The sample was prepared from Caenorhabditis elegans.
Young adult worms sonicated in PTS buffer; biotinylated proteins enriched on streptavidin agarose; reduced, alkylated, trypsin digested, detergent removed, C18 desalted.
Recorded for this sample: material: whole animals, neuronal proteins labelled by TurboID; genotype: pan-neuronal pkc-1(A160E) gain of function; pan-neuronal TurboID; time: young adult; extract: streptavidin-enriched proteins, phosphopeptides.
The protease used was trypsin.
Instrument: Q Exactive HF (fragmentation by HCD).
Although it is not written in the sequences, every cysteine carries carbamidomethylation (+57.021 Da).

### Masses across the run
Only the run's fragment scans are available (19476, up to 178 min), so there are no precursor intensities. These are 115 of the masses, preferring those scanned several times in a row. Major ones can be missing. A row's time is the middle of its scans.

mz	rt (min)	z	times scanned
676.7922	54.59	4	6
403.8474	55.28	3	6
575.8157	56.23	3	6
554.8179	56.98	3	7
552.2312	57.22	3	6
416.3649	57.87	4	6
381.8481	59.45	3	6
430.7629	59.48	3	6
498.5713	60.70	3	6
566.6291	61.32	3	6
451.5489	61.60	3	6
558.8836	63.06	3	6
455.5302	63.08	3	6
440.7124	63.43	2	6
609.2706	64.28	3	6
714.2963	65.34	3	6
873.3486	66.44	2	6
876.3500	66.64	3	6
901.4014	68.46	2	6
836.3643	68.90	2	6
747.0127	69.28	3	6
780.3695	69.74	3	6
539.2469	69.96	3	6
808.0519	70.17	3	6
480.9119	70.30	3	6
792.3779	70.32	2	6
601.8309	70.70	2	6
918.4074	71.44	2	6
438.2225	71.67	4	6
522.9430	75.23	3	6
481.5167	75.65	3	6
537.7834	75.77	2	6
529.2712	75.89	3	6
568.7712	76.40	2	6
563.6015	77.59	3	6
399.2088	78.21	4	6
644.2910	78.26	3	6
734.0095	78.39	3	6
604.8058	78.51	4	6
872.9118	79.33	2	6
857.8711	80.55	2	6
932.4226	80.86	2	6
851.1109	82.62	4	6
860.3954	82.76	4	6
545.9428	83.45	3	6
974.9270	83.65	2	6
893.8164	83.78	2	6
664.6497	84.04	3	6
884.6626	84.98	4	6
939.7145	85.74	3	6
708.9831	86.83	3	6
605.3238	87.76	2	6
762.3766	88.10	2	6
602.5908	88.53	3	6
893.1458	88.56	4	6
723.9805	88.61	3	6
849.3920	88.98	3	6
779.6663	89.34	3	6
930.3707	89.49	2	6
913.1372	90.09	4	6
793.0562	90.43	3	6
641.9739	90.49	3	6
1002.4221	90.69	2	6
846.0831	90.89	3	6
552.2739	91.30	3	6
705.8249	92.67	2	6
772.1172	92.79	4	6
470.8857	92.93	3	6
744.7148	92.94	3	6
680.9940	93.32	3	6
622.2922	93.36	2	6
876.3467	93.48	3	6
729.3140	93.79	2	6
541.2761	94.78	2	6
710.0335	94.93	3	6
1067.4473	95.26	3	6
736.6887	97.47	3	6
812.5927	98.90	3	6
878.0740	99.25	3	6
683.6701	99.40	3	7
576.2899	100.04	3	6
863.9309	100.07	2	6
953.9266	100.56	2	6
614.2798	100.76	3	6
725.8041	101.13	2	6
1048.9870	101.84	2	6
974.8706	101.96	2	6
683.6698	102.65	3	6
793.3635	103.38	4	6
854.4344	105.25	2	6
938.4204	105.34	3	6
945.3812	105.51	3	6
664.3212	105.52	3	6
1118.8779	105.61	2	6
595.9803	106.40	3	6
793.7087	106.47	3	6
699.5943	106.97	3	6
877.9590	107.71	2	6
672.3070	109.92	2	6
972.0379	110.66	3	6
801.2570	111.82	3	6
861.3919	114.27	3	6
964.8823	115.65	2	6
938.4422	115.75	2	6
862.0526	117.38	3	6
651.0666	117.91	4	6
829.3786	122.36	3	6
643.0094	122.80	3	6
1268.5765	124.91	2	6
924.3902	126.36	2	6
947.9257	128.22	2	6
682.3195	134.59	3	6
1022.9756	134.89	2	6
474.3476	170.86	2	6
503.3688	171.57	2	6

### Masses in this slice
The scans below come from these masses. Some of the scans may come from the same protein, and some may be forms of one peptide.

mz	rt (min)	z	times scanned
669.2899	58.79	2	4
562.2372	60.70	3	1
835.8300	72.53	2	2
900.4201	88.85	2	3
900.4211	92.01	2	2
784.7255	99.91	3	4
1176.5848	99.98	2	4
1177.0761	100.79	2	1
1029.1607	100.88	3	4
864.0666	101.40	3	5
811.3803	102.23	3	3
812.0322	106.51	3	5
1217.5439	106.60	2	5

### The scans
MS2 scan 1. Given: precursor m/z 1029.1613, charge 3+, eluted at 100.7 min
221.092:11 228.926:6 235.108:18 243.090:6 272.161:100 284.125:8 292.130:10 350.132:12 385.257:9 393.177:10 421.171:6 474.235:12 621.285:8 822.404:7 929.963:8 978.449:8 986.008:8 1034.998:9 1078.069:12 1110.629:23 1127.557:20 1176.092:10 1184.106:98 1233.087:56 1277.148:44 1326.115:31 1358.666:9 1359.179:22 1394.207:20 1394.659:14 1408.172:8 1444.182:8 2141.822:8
Possible identities:
1. SIAYGEPDALINYSQADS(ph)PSQKREPIR 70%
2. SIAYGEPDALINYS(ph)QADSPSQKREPIR 15%
Peaks accounted for (top candidate): 221.09 internal-YG, 235.11 internal-AY, 272.16 b3, 284.13 internal-GEP, 292.13 internal-AYG, 350.13 internal-YGE, 385.26 y3, 421.17 internal-AYGE, 474.24 b5-H2O, 621.29 b6, 978.45 y16^2, 986.01 y17-H3PO4^2, 1035.00 y17^2, 1078.07 y19-H3PO4^2, 1110.63 y9, 1184.11 y21-H3PO4^2, 1233.09 y21^2, 1277.15 y23-H3PO4^2, 1326.12 y23^2, 1358.67 y24-H3PO4^2, 1359.18 y24-H3PO4^2 13C, 1394.21 y25-H3PO4^2

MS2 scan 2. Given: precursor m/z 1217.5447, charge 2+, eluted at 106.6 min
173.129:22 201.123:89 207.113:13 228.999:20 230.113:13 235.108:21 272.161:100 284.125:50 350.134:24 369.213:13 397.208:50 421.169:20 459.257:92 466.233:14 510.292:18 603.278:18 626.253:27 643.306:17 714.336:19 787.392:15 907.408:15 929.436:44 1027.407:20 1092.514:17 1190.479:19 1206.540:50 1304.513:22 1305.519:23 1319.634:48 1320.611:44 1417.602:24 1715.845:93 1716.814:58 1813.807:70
Possible identities:
1. SIAYGEPDALINYSQADS(ph)PSQK 99%
Peaks accounted for: 173.13 a2, 201.12 b2, 207.11 internal-AY-CO, 235.11 internal-AY, 272.16 b3, 284.13 internal-GEP, 350.13 internal-YGE, 397.21 internal-PDAL, 421.17 internal-AYGE, 459.26 y4, 510.29 internal-PDALI, 603.28 b6-H2O, 626.25 y5, 643.31 y6-H3PO4, 714.34 y7-H3PO4, 907.41 y16^2, 929.44 y9-H3PO4, 1027.41 y9, 1092.51 y10-H3PO4, 1190.48 y10, 1206.54 y11-H3PO4, 1304.51 y11, 1305.52 y11 13C, 1319.63 y12-H3PO4, 1417.60 y12, 1715.85 y16-H3PO4, 1813.81 y16

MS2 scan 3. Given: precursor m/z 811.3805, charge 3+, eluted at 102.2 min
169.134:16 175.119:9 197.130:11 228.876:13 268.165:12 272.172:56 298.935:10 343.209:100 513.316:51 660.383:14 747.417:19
Possible identities:
1. IAPVATSS(ph)PIATSNS(ph)QSFGIAPR 20%
2. IAPVATSS(ph)PIATS(ph)NSQSFGIAPR 15%
3. IAPVATS(ph)S(ph)PIATSNSQSFGIAPR 10%
4. IAPVATSS(ph)PIAT(ph)SNSQSFGIAPR 5%
Peaks accounted for (top candidate): 169.13 internal-PV-CO, 175.12 y1, 197.13 internal-PV, 268.17 internal-APV, 272.17 y2, 343.21 y3, 513.32 y5, 660.38 y6, 747.42 y7

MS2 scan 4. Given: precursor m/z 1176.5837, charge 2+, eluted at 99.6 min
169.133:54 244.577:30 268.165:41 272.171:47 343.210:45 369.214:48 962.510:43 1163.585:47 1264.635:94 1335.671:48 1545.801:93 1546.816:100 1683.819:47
Possible identities:
1. IAPVATSS(ph)PIATSNSQSFGIAPR 60%
2. IAPVAT(ph)SSPIATSNSQSFGIAPR 15%
3. IAPVATS(ph)SPIATSNSQSFGIAPR 15%
Peaks accounted for (top candidate): 268.17 internal-APV, 272.17 y2, 343.21 y3, 369.21 internal-PVAT, 962.51 y9, 1163.59 y11, 1264.64 y12, 1335.67 y13, 1545.80 y15, 1546.82 y15 13C

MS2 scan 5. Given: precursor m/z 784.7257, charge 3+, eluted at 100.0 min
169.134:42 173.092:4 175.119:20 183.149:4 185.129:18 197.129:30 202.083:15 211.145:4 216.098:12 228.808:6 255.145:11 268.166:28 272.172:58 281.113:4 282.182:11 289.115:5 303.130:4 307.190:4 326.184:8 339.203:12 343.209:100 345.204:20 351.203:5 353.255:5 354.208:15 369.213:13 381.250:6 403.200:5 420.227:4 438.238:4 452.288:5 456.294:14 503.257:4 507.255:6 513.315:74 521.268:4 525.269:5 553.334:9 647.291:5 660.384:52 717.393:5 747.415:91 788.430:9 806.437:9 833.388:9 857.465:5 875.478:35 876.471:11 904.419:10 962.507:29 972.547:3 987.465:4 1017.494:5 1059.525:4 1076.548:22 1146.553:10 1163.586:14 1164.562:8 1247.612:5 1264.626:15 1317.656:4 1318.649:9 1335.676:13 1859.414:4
Possible identities:
1. IAPVATSS(ph)PIATSNSQSFGIAPR 70%
2. IAPVATS(ph)SPIATSNSQSFGIAPR 25%
Peaks accounted for (top candidate): 169.13 internal-PV-CO, 173.09 internal-AT, 175.12 y1, 183.15 internal-PI-CO, 185.13 b2, 197.13 internal-PV, 202.08 internal-SN, 211.15 internal-PI, 216.10 internal-SQ, 255.15 y2-NH3, 268.17 internal-APV, 272.17 y2, 282.18 b3, 289.12 internal-SNS, 303.13 internal-TSN, 326.18 y3-NH3, 339.20 internal-APVA, 343.21 y3, 353.26 a4, 369.21 internal-PVAT, 381.25 b4, 438.24 y8^2, 452.29 b5, 456.29 y4, 513.32 y5, 553.33 b6, 660.38 y6, 747.42 y7, 806.44 b9-H3PO4, 857.47 y8-H2O, 875.48 y8, 904.42 b9, 962.51 y9, 1017.49 b10, 1059.53 y10-NH3, 1076.55 y10, 1146.55 y11-NH3, 1163.59 y11, 1247.61 y12-NH3, 1264.63 y12, 1317.66 y13-H2O, 1318.65 y13-NH3, 1335.68 y13

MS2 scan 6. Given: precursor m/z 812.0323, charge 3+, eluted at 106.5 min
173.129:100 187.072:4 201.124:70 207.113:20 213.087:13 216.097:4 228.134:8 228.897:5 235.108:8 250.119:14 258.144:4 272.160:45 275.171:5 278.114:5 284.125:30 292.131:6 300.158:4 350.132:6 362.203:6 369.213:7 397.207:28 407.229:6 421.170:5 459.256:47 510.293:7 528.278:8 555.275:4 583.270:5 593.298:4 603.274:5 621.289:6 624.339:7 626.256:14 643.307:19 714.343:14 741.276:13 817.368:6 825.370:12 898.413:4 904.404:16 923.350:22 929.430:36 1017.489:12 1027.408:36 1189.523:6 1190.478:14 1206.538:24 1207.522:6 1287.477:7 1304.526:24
Same neutral mass as scan 2, at another charge and at about the same time. Recurring here: that scan's b2, b3, y4, y5, y9, y10 and y11.
Possible identities:
1. SIAYGEPDALINYSQADS(ph)PSQK 99%
Peaks accounted for: 173.13 a2, 187.07 internal-GE, 201.12 b2, 207.11 internal-AY-CO, 213.09 internal-PD, 216.10 internal-SQ, 228.13 internal-IN, 235.11 internal-AY, 250.12 internal-NY-CO, 258.14 y2-NH3, 272.16 b3, 275.17 y2, 278.11 internal-NY, 284.13 internal-GEP, 292.13 internal-AYG, 300.16 internal-DAL, 350.13 internal-YGE, 362.20 y3, 397.21 internal-PDAL, 421.17 internal-AYGE, 459.26 y4, 510.29 internal-PDALI, 528.28 y5-H3PO4, 603.27 b6-H2O, 621.29 b6, 624.34 internal-PDALIN, 626.26 y5, 643.31 y6-H3PO4, 714.34 y7-H3PO4, 741.28 y6, 904.40 b9, 923.35 y8-NH3, 929.43 y9-H3PO4, 1017.49 b10, 1027.41 y9, 1190.48 y10, 1206.54 y11-H3PO4, 1287.48 y11-NH3, 1304.53 y11

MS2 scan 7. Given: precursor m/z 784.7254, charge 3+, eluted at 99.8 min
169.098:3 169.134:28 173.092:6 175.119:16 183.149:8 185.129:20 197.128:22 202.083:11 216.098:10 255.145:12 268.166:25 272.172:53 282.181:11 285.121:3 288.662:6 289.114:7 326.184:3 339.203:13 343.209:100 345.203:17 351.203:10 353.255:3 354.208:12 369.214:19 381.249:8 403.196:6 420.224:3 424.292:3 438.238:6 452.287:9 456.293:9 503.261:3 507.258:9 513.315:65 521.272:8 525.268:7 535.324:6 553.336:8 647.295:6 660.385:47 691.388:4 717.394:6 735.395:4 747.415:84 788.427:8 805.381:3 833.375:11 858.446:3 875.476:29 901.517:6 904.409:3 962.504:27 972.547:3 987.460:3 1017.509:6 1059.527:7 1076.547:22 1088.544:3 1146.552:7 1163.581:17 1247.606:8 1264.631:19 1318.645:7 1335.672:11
Possible identities:
1. IAPVATSS(ph)PIATSNSQSFGIAPR 80%
2. IAPVATS(ph)SPIATSNSQSFGIAPR 20%
Peaks accounted for (top candidate): 169.10 internal-AP, 169.13 internal-PV-CO, 173.09 internal-AT, 175.12 y1, 185.13 b2, 197.13 internal-PV, 202.08 internal-SN, 216.10 internal-SQ, 255.15 y2-NH3, 268.17 internal-APV, 272.17 y2, 282.18 b3, 289.11 internal-SNS, 326.18 y3-NH3, 339.20 internal-APVA, 343.21 y3, 353.26 a4, 369.21 internal-PVAT, 381.25 b4, 424.29 a5, 438.24 y8^2, 452.29 b5, 456.29 y4, 513.32 y5, 535.32 b6-H2O, 553.34 b6, 660.39 y6, 747.42 y7, 858.45 y8-NH3, 875.48 y8, 904.41 b9, 962.50 y9, 1017.51 b10, 1059.53 y10-NH3, 1076.55 y10, 1088.54 b11, 1146.55 y11-NH3, 1163.58 y11, 1247.61 y12-NH3, 1264.63 y12, 1318.65 y13-NH3, 1335.67 y13

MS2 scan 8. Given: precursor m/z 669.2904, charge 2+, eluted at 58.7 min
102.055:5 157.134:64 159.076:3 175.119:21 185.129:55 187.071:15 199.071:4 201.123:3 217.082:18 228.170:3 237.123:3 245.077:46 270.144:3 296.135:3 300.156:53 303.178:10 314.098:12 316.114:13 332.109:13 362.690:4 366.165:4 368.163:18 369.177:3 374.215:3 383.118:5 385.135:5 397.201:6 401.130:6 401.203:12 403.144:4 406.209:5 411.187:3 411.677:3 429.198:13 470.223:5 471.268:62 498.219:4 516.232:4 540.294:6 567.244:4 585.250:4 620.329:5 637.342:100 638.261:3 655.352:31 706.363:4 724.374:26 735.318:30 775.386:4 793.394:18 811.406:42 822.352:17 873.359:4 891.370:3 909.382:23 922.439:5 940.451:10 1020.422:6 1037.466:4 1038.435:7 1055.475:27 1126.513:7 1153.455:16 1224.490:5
Possible identities:
1. LADESSPS(ph)PAQR 99%
Peaks accounted for: 102.06 immonium E, 157.13 a2, 159.08 internal-AD-CO, 175.12 y1, 185.13 b2, 187.07 internal-AD, 199.07 internal-ES-H2O, 217.08 internal-ES, 245.08 internal-DE, 300.16 b3, 303.18 y2, 314.10 internal-DES-H2O, 316.11 internal-ADE, 332.11 internal-DES, 362.69 y7-H3PO4^2, 368.16 y6^2, 374.22 y3, 401.20 a4, 403.14 internal-ADES, 406.21 y8-H3PO4^2, 411.19 b4-H2O, 411.68 y7^2, 429.20 b4, 471.27 y4, 498.22 b5-H2O, 516.23 b5, 540.29 y5-H3PO4, 585.25 b6-H2O, 637.34 y6-H3PO4, 638.26 y5, 724.37 y7-H3PO4, 735.32 y6, 811.41 y8-H3PO4, 822.35 y7, 891.37 y8-H2O, 909.38 y8, 940.45 y9-H3PO4, 1020.42 y9-H2O, 1038.44 y9, 1055.48 y10-H3PO4, 1126.51 y11-H3PO4, 1153.46 y10, 1224.49 y11

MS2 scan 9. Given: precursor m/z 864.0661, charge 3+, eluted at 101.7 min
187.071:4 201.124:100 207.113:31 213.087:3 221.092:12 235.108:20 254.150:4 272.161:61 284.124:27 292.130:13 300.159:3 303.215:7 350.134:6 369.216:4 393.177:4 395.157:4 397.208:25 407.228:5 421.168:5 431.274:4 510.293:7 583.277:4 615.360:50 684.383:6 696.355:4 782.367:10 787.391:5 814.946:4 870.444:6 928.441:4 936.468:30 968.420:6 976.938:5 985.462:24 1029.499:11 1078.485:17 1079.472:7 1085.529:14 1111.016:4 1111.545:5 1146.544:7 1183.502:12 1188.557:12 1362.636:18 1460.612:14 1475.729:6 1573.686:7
Relative to scan 6, the neutral mass is about 156.10 Da heavier. The peaks in common include that scan's b2 and b3. Shifted by that mass: that scan's y2 to 431.27 (y3 here), y4 to 615.36 (y5 here), y5 to 782.37 (y6 here), y9 to 1183.50 (y10 here), y11 to 1460.61 (y12 here).
Possible identities:
1. SIAYGEPDALINYSQADS(ph)PSQKR 98%
Peaks accounted for: 187.07 internal-GE, 201.12 b2, 207.11 internal-AY-CO, 213.09 internal-PD, 221.09 internal-YG, 235.11 internal-AY, 254.15 b3-H2O, 272.16 b3, 284.12 internal-GEP, 292.13 internal-AYG, 303.22 y2, 350.13 internal-YGE, 397.21 internal-PDAL, 431.27 y3, 510.29 internal-PDALI, 615.36 y5, 684.38 y6-H3PO4, 782.37 y6, 870.44 y8-H3PO4, 936.47 y17-H3PO4^2, 968.42 y8, 976.94 y17-NH3^2, 985.46 y17^2, 1029.50 y19-H3PO4^2, 1078.49 y19^2, 1079.47 y9-NH3, 1085.53 y10-H3PO4, 1111.02 y20-H3PO4^2, 1146.54 y21-H3PO4^2, 1183.50 y10, 1362.64 y12-H3PO4, 1460.61 y12, 1475.73 y13-H3PO4, 1573.69 y13

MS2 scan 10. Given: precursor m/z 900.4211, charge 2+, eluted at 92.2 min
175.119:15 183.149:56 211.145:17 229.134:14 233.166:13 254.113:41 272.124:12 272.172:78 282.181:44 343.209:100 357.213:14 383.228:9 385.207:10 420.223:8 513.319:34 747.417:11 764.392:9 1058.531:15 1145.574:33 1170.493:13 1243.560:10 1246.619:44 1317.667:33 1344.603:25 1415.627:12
Possible identities:
1. SSPIATSNS(ph)QSFGIAPR 90%
2. SSPIATSNSQS(ph)FGIAPR 5%
Peaks accounted for (top candidate): 175.12 y1, 183.15 internal-PI-CO, 211.15 internal-PI, 254.11 b3-H2O, 272.12 b3, 272.17 y2, 282.18 internal-PIA, 343.21 y3, 357.21 a4, 383.23 internal-PIAT, 385.21 b4, 513.32 y5, 747.42 y7, 764.39 y15-H3PO4^2, 1058.53 y10-H3PO4, 1145.57 y11-H3PO4, 1243.56 y11, 1246.62 y12-H3PO4, 1317.67 y13-H3PO4, 1344.60 y12, 1415.63 y13

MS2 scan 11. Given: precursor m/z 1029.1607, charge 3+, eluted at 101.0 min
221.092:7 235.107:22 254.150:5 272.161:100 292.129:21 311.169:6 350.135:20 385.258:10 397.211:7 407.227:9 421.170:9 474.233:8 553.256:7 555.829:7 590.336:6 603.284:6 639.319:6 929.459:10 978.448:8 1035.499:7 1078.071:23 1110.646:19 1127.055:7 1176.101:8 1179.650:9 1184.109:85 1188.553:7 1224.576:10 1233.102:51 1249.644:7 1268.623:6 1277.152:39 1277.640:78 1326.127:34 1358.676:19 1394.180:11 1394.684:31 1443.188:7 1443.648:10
Against scan 9, the neutral mass is about 495.28 Da heavier. Recurring here: scan 9's b3. Shifted by that mass, divided by the ion's charge: scan 9's y5 to 1110.65 (y9 here), y6 to 1277.64 (y10 here), y17^2 to 1233.10 (y21^2 here), y19^2 to 1326.13 (y23^2 here).
Possible identities:
1. SIAYGEPDALINYSQADS(ph)PSQKREPIR 90%
Peaks accounted for: 221.09 internal-YG, 235.11 internal-AY, 254.15 b3-H2O, 272.16 b3, 292.13 internal-AYG, 350.14 internal-YGE, 385.26 y3, 397.21 internal-PDAL, 421.17 internal-AYGE, 474.23 b5-H2O, 555.83 y9^2, 590.34 y10-H3PO4^2, 603.28 b6-H2O, 639.32 y10^2, 929.46 y16-H3PO4^2, 978.45 y16^2, 1078.07 y19-H3PO4^2, 1110.65 y9, 1127.06 y19^2, 1179.65 y10-H3PO4, 1184.11 y21-H3PO4^2, 1224.58 y21-NH3^2, 1233.10 y21^2, 1277.15 y23-H3PO4^2, 1277.64 y10, 1326.13 y23^2, 1358.68 y24-H3PO4^2, 1394.18 y25-H3PO4^2, 1394.68 y25-H3PO4^2 13C, 1443.19 y25^2

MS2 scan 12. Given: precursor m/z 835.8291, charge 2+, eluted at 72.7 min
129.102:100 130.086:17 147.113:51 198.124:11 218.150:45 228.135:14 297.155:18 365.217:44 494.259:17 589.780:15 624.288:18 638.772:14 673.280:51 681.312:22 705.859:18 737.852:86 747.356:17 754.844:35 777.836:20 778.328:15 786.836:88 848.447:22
Possible identities:
1. INS(ph)GGM(ox)S(ph)PEKEFAK 99%
Peaks accounted for: 129.10 y1-H2O, 130.09 y1-NH3, 147.11 y1, 218.15 y2, 228.14 b2, 297.16 b3-H3PO4, 365.22 y3, 494.26 y4, 589.78 y11-H3PO4^2, 638.77 y11^2, 673.28 y12-H3PO4^2, 786.84 precursor-H3PO4^2, 848.45 y7

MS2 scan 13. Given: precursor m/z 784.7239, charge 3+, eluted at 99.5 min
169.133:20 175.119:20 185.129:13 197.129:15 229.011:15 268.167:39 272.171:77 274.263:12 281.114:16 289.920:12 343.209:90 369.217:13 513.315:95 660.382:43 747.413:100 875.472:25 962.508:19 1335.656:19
Relative to scan 10, the neutral mass is about 552.32 Da heavier. Recurring here: scan 10's y1, y2, y3, y5 and y7.
Possible identities:
1. IAPVATSS(ph)PIATSNSQSFGIAPR 55%
2. IAPVATS(ph)SPIATSNSQSFGIAPR 15%
3. IAPVAT(ph)SSPIATSNSQSFGIAPR 10%
Peaks accounted for (top candidate): 169.13 internal-PV-CO, 175.12 y1, 185.13 b2, 197.13 internal-PV, 268.17 internal-APV, 272.17 y2, 343.21 y3, 513.32 y5, 660.38 y6, 747.41 y7, 875.47 y8, 962.51 y9, 1335.66 y13

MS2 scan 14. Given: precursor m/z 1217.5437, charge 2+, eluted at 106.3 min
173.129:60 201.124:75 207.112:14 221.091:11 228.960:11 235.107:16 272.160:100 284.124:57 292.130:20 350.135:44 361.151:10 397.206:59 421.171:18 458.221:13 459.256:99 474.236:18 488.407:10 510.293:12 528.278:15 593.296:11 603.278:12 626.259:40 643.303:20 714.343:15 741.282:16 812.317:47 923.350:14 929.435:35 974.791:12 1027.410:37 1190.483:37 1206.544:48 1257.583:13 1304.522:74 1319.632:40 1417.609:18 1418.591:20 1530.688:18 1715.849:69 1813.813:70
The same precursor as scan 2 and at about the same time. Recurring here: scan 2's b3, y4, y5, y9, y10, y11, y12 and y16.
Possible identities:
1. SIAYGEPDALINYSQADS(ph)PSQK 95%
Peaks accounted for: 173.13 a2, 201.12 b2, 207.11 internal-AY-CO, 221.09 internal-YG, 235.11 internal-AY, 272.16 b3, 284.12 internal-GEP, 292.13 internal-AYG, 350.14 internal-YGE, 397.21 internal-PDAL, 421.17 internal-AYGE, 459.26 y4, 474.24 b5-H2O, 510.29 internal-PDALI, 528.28 y5-H3PO4, 603.28 b6-H2O, 626.26 y5, 643.30 y6-H3PO4, 714.34 y7-H3PO4, 741.28 y6, 812.32 y7, 923.35 y8-NH3, 929.44 y9-H3PO4, 1027.41 y9, 1190.48 y10, 1206.54 y11-H3PO4, 1304.52 y11, 1319.63 y12-H3PO4, 1417.61 y12, 1530.69 y13, 1715.85 y16-H3PO4, 1813.81 y16

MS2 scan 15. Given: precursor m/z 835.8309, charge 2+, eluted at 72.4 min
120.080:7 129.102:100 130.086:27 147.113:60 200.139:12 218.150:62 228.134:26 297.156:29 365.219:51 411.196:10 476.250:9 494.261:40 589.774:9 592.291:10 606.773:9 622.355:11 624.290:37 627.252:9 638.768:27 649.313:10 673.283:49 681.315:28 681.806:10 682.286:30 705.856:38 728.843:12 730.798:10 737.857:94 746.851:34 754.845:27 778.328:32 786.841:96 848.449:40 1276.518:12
Same precursor as scan 12 and at about the same time. Shared peaks include scan 12's b2, y1, y2, y3, y4, y7 and y11^2.
Possible identities:
1. INS(ph)GGM(ox)S(ph)PEKEFAK 99%
Peaks accounted for: 120.08 immonium F, 129.10 y1-H2O, 130.09 y1-NH3, 147.11 y1, 200.14 a2, 218.15 y2, 228.13 b2, 297.16 b3-H3PO4, 365.22 y3, 411.20 b5-H3PO4, 476.25 y4-H2O, 494.26 y4, 589.77 y11-H3PO4^2, 622.36 y5, 638.77 y11^2, 673.28 y12-H3PO4^2, 786.84 precursor-H3PO4^2, 848.45 y7, 1276.52 y11

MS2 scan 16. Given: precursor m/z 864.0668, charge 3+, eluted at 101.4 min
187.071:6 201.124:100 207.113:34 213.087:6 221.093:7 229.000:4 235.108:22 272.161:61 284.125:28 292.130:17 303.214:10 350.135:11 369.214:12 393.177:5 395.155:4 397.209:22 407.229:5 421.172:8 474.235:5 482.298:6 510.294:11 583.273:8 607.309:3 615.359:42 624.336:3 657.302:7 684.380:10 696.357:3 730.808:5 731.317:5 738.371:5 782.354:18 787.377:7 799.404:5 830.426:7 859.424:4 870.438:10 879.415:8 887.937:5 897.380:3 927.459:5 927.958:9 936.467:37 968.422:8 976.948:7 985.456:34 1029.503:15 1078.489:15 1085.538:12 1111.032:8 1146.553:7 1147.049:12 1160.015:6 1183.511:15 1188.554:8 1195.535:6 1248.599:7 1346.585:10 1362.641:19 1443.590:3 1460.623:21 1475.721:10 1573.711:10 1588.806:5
Same precursor as scan 9 and at about the same time. Recurring here: scan 9's y5, y6, y8, y10, y12, y13, y17^2 and y19^2.
Possible identities:
1. SIAYGEPDALINYSQADS(ph)PSQKR 99%
Peaks accounted for: 187.07 internal-GE, 201.12 b2, 207.11 internal-AY-CO, 213.09 internal-PD, 221.09 internal-YG, 235.11 internal-AY, 272.16 b3, 284.13 internal-GEP, 292.13 internal-AYG, 303.21 y2, 350.14 internal-YGE, 397.21 internal-PDAL, 421.17 internal-AYGE, 474.24 b5-H2O, 510.29 internal-PDALI, 615.36 y5, 624.34 internal-PDALIN, 684.38 y6-H3PO4, 730.81 y12^2, 738.37 y13-H3PO4^2, 782.35 y6, 799.40 y7-H3PO4, 830.43 y15-H3PO4^2, 870.44 y8-H3PO4, 879.42 y15^2, 887.94 y16-H3PO4^2, 897.38 y7, 936.47 y17-H3PO4^2, 968.42 y8, 976.95 y17-NH3^2, 985.46 y17^2, 1029.50 y19-H3PO4^2, 1078.49 y19^2, 1085.54 y10-H3PO4, 1111.03 y20-H3PO4^2, 1146.55 y21-H3PO4^2, 1147.05 y21-H3PO4^2 13C, 1160.02 y20^2, 1183.51 y10, 1195.54 y21^2, 1248.60 y11-H3PO4, 1346.59 y11, 1362.64 y12-H3PO4, 1443.59 y12-NH3, 1460.62 y12, 1475.72 y13-H3PO4, 1573.71 y13, 1588.81 y14-H3PO4

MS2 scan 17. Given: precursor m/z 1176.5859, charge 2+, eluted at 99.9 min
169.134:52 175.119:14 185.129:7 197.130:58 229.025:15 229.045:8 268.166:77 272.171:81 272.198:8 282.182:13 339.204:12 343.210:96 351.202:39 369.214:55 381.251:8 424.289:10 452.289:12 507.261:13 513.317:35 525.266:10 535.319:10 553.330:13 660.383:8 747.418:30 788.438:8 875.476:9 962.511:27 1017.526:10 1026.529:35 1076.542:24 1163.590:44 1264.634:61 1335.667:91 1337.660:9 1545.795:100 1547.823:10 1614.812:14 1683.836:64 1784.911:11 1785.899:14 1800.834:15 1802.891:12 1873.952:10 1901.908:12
Relative to scan 10, this peptide measures about 552.33 Da heavier. Recurring here: scan 10's y1, y2, y3, y5 and y7.
Possible identities:
1. IAPVATSS(ph)PIATSNSQSFGIAPR 90%
2. IAPVATS(ph)SPIATSNSQSFGIAPR 5%
Peaks accounted for (top candidate): 169.13 internal-PV-CO, 175.12 y1, 185.13 b2, 197.13 internal-PV, 268.17 internal-APV, 272.17 y2, 282.18 b3, 339.20 internal-APVA, 343.21 y3, 369.21 internal-PVAT, 381.25 b4, 452.29 b5, 513.32 y5, 535.32 b6-H2O, 553.33 b6, 660.38 y6, 747.42 y7, 875.48 y8, 962.51 y9, 1076.54 y10, 1163.59 y11, 1264.63 y12, 1335.67 y13, 1545.80 y15, 1614.81 y16-H3PO4, 1802.89 y18-H3PO4, 1873.95 y19-H3PO4

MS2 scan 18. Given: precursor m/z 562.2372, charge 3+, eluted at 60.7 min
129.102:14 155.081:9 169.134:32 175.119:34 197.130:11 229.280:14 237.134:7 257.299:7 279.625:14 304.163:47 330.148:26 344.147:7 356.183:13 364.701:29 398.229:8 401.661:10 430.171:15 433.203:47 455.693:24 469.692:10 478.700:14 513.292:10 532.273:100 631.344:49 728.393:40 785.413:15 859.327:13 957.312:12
Possible identities:
1. HVHDS(ph)EDGPVVEER 99%
Peaks accounted for: 155.08 internal-GP, 169.13 internal-PV-CO, 175.12 y1, 197.13 internal-PV, 237.13 b2, 279.63 b5-H3PO4^2, 304.16 y2, 344.15 b6-H3PO4^2, 356.18 b3-H2O, 364.70 y6^2, 401.66 b7-H3PO4^2, 430.17 b8-H3PO4^2, 433.20 y3, 478.70 b9-H3PO4^2, 532.27 y4, 631.34 y5, 728.39 y6, 785.41 y7, 859.33 b8-H3PO4, 957.31 b8

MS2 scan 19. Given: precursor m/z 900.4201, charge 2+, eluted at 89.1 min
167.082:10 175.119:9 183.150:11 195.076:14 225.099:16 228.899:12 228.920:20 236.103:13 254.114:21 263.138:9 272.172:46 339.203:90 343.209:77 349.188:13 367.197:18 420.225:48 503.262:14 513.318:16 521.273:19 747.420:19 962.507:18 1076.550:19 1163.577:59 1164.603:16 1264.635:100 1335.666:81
Same precursor as scan 10, but 3 min earlier. A modification may sit on another residue here, which would move the fragments between the two sites. Recurring here: scan 10's y1, y2, y3, y5 and y7.
Possible identities:
1. SS(ph)PIATSNSQSFGIAPR 90%
2. S(ph)SPIATSNSQSFGIAPR 10%
Peaks accounted for (top candidate): 175.12 y1, 254.11 b3-H3PO4, 272.17 y2, 339.20 internal-GIAP, 343.21 y3, 367.20 b4-H3PO4, 513.32 y5, 747.42 y7, 962.51 y9, 1076.55 y10, 1163.58 y11, 1264.64 y12, 1335.67 y13

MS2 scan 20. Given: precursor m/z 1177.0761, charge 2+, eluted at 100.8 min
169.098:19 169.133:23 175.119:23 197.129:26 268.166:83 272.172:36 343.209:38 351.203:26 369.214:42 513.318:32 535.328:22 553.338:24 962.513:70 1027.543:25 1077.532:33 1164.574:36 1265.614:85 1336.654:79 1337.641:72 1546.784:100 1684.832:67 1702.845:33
Against scan 17, this peptide measures about 0.98 Da heavier. The peaks in common include scan 17's b6, y1, y2, y3, y5 and y9. Shifted by that mass: scan 17's y10 to 1077.53, y11 to 1164.57, y12 to 1265.61, y13 to 1336.65, y15 to 1546.78.
Possible identities:
1. IAPVATS(ph)SPIATSN(deam)SQSFGIAPR 90%
Peaks accounted for: 169.10 internal-AP, 169.13 internal-PV-CO, 175.12 y1, 197.13 internal-PV, 268.17 internal-APV, 272.17 y2, 343.21 y3, 369.21 internal-PVAT, 513.32 y5, 535.33 b6-H2O, 553.34 b6, 962.51 y9, 1077.53 y10, 1164.57 y11, 1265.61 y12, 1336.65 y13, 1546.78 y15, 1702.85 y17-H3PO4

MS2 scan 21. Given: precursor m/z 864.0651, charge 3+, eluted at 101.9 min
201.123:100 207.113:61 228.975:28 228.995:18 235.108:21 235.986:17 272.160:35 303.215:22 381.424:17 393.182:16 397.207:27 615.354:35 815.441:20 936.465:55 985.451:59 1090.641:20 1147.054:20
Same precursor as scan 9 and at about the same time. Recurring here: scan 9's b2, b3, y2, y5 and y17^2.
Possible identities:
1. SIAYGEPDALINYSQADS(ph)PSQKR 50%
2. SIAYGEPDALINYS(ph)QADSPSQKR 5%
Peaks accounted for (top candidate): 201.12 b2, 207.11 internal-AY-CO, 235.11 internal-AY, 272.16 b3, 303.22 y2, 397.21 internal-PDAL, 615.35 y5, 936.47 y17-H3PO4^2, 985.45 y17^2

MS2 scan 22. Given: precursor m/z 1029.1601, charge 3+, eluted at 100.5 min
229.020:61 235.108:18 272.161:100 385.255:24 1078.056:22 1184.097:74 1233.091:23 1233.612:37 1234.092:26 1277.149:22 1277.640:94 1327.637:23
Possible identities:
1. SIAYGEPDALINYSQADS(ph)PSQKREPIR 30%
2. SIAYGEPDALINYSQADSPS(ph)QKREPIR 20%
3. SIAYGEPDALINYS(ph)QADSPSQKREPIR 10%
Peaks accounted for (top candidate): 235.11 internal-AY, 272.16 b3, 385.26 y3, 1078.06 y19-H3PO4^2, 1184.10 y21-H3PO4^2, 1233.09 y21^2, 1277.15 y23-H3PO4^2, 1277.64 y10

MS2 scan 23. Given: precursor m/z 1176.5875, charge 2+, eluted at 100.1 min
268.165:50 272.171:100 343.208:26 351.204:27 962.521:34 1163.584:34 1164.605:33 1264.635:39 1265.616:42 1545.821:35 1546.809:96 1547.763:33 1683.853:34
Same precursor as scan 17 and at about the same time. Shared peaks include scan 17's y2, y3, y9, y11, y12 and y15.
Possible identities:
1. IAPVATSS(ph)PIATSNSQSFGIAPR 60%
2. IAPVATS(ph)SPIATSNSQSFGIAPR 15%
3. IAPVAT(ph)SSPIATSNSQSFGIAPR 15%
Peaks accounted for (top candidate): 268.17 internal-APV, 272.17 y2, 343.21 y3, 962.52 y9, 1163.58 y11, 1264.64 y12, 1545.82 y15

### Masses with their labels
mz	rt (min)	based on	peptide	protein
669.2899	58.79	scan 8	LADESSPS(ph)PAQR	unc-44
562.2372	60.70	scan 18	HVHDS(ph)EDGPVVEER	unc-44
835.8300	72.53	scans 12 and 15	INS(ph)GGM(ox)S(ph)PEKEFAK	unc-44
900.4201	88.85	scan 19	SS(ph)PIATSNSQSFGIAPR (site uncertain)	unc-44
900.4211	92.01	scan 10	SSPIATSNS(ph)QSFGIAPR (site uncertain)	unc-44
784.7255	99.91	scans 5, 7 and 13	IAPVATSS(ph)PIATSNSQSFGIAPR (site uncertain)	unc-44
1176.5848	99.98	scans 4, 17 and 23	IAPVATSS(ph)PIATSNSQSFGIAPR (site uncertain)	unc-44
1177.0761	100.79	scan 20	IAPVATS(ph)SPIATSN(deam)SQSFGIAPR	unc-44
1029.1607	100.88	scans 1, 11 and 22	SIAYGEPDALINYSQADS(ph)PSQKREPIR	unc-44
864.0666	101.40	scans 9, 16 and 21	SIAYGEPDALINYSQADS(ph)PSQKR	unc-44
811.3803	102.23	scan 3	IAPVATSS(ph)PIATSNS(ph)QSFGIAPR (only a guess)	unc-44, if the peptide is right
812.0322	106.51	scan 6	SIAYGEPDALINYSQADS(ph)PSQK	unc-44
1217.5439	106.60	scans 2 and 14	SIAYGEPDALINYSQADS(ph)PSQK	unc-44

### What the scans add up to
- Scans 1, 2, 4, 5, 6, 7, 8, 9, 10, 11, 12, 13, 14, 15, 16, 17, 18, 19, 20 and 23: 8 peptides of AO13 ankyrin (unc-44, Q17343). These scans cover residues 900-936, 1579-1605, 1682-1695 and 1732-1743 of its 6994 residues. Scans 3, 21 and 22 may belong here too.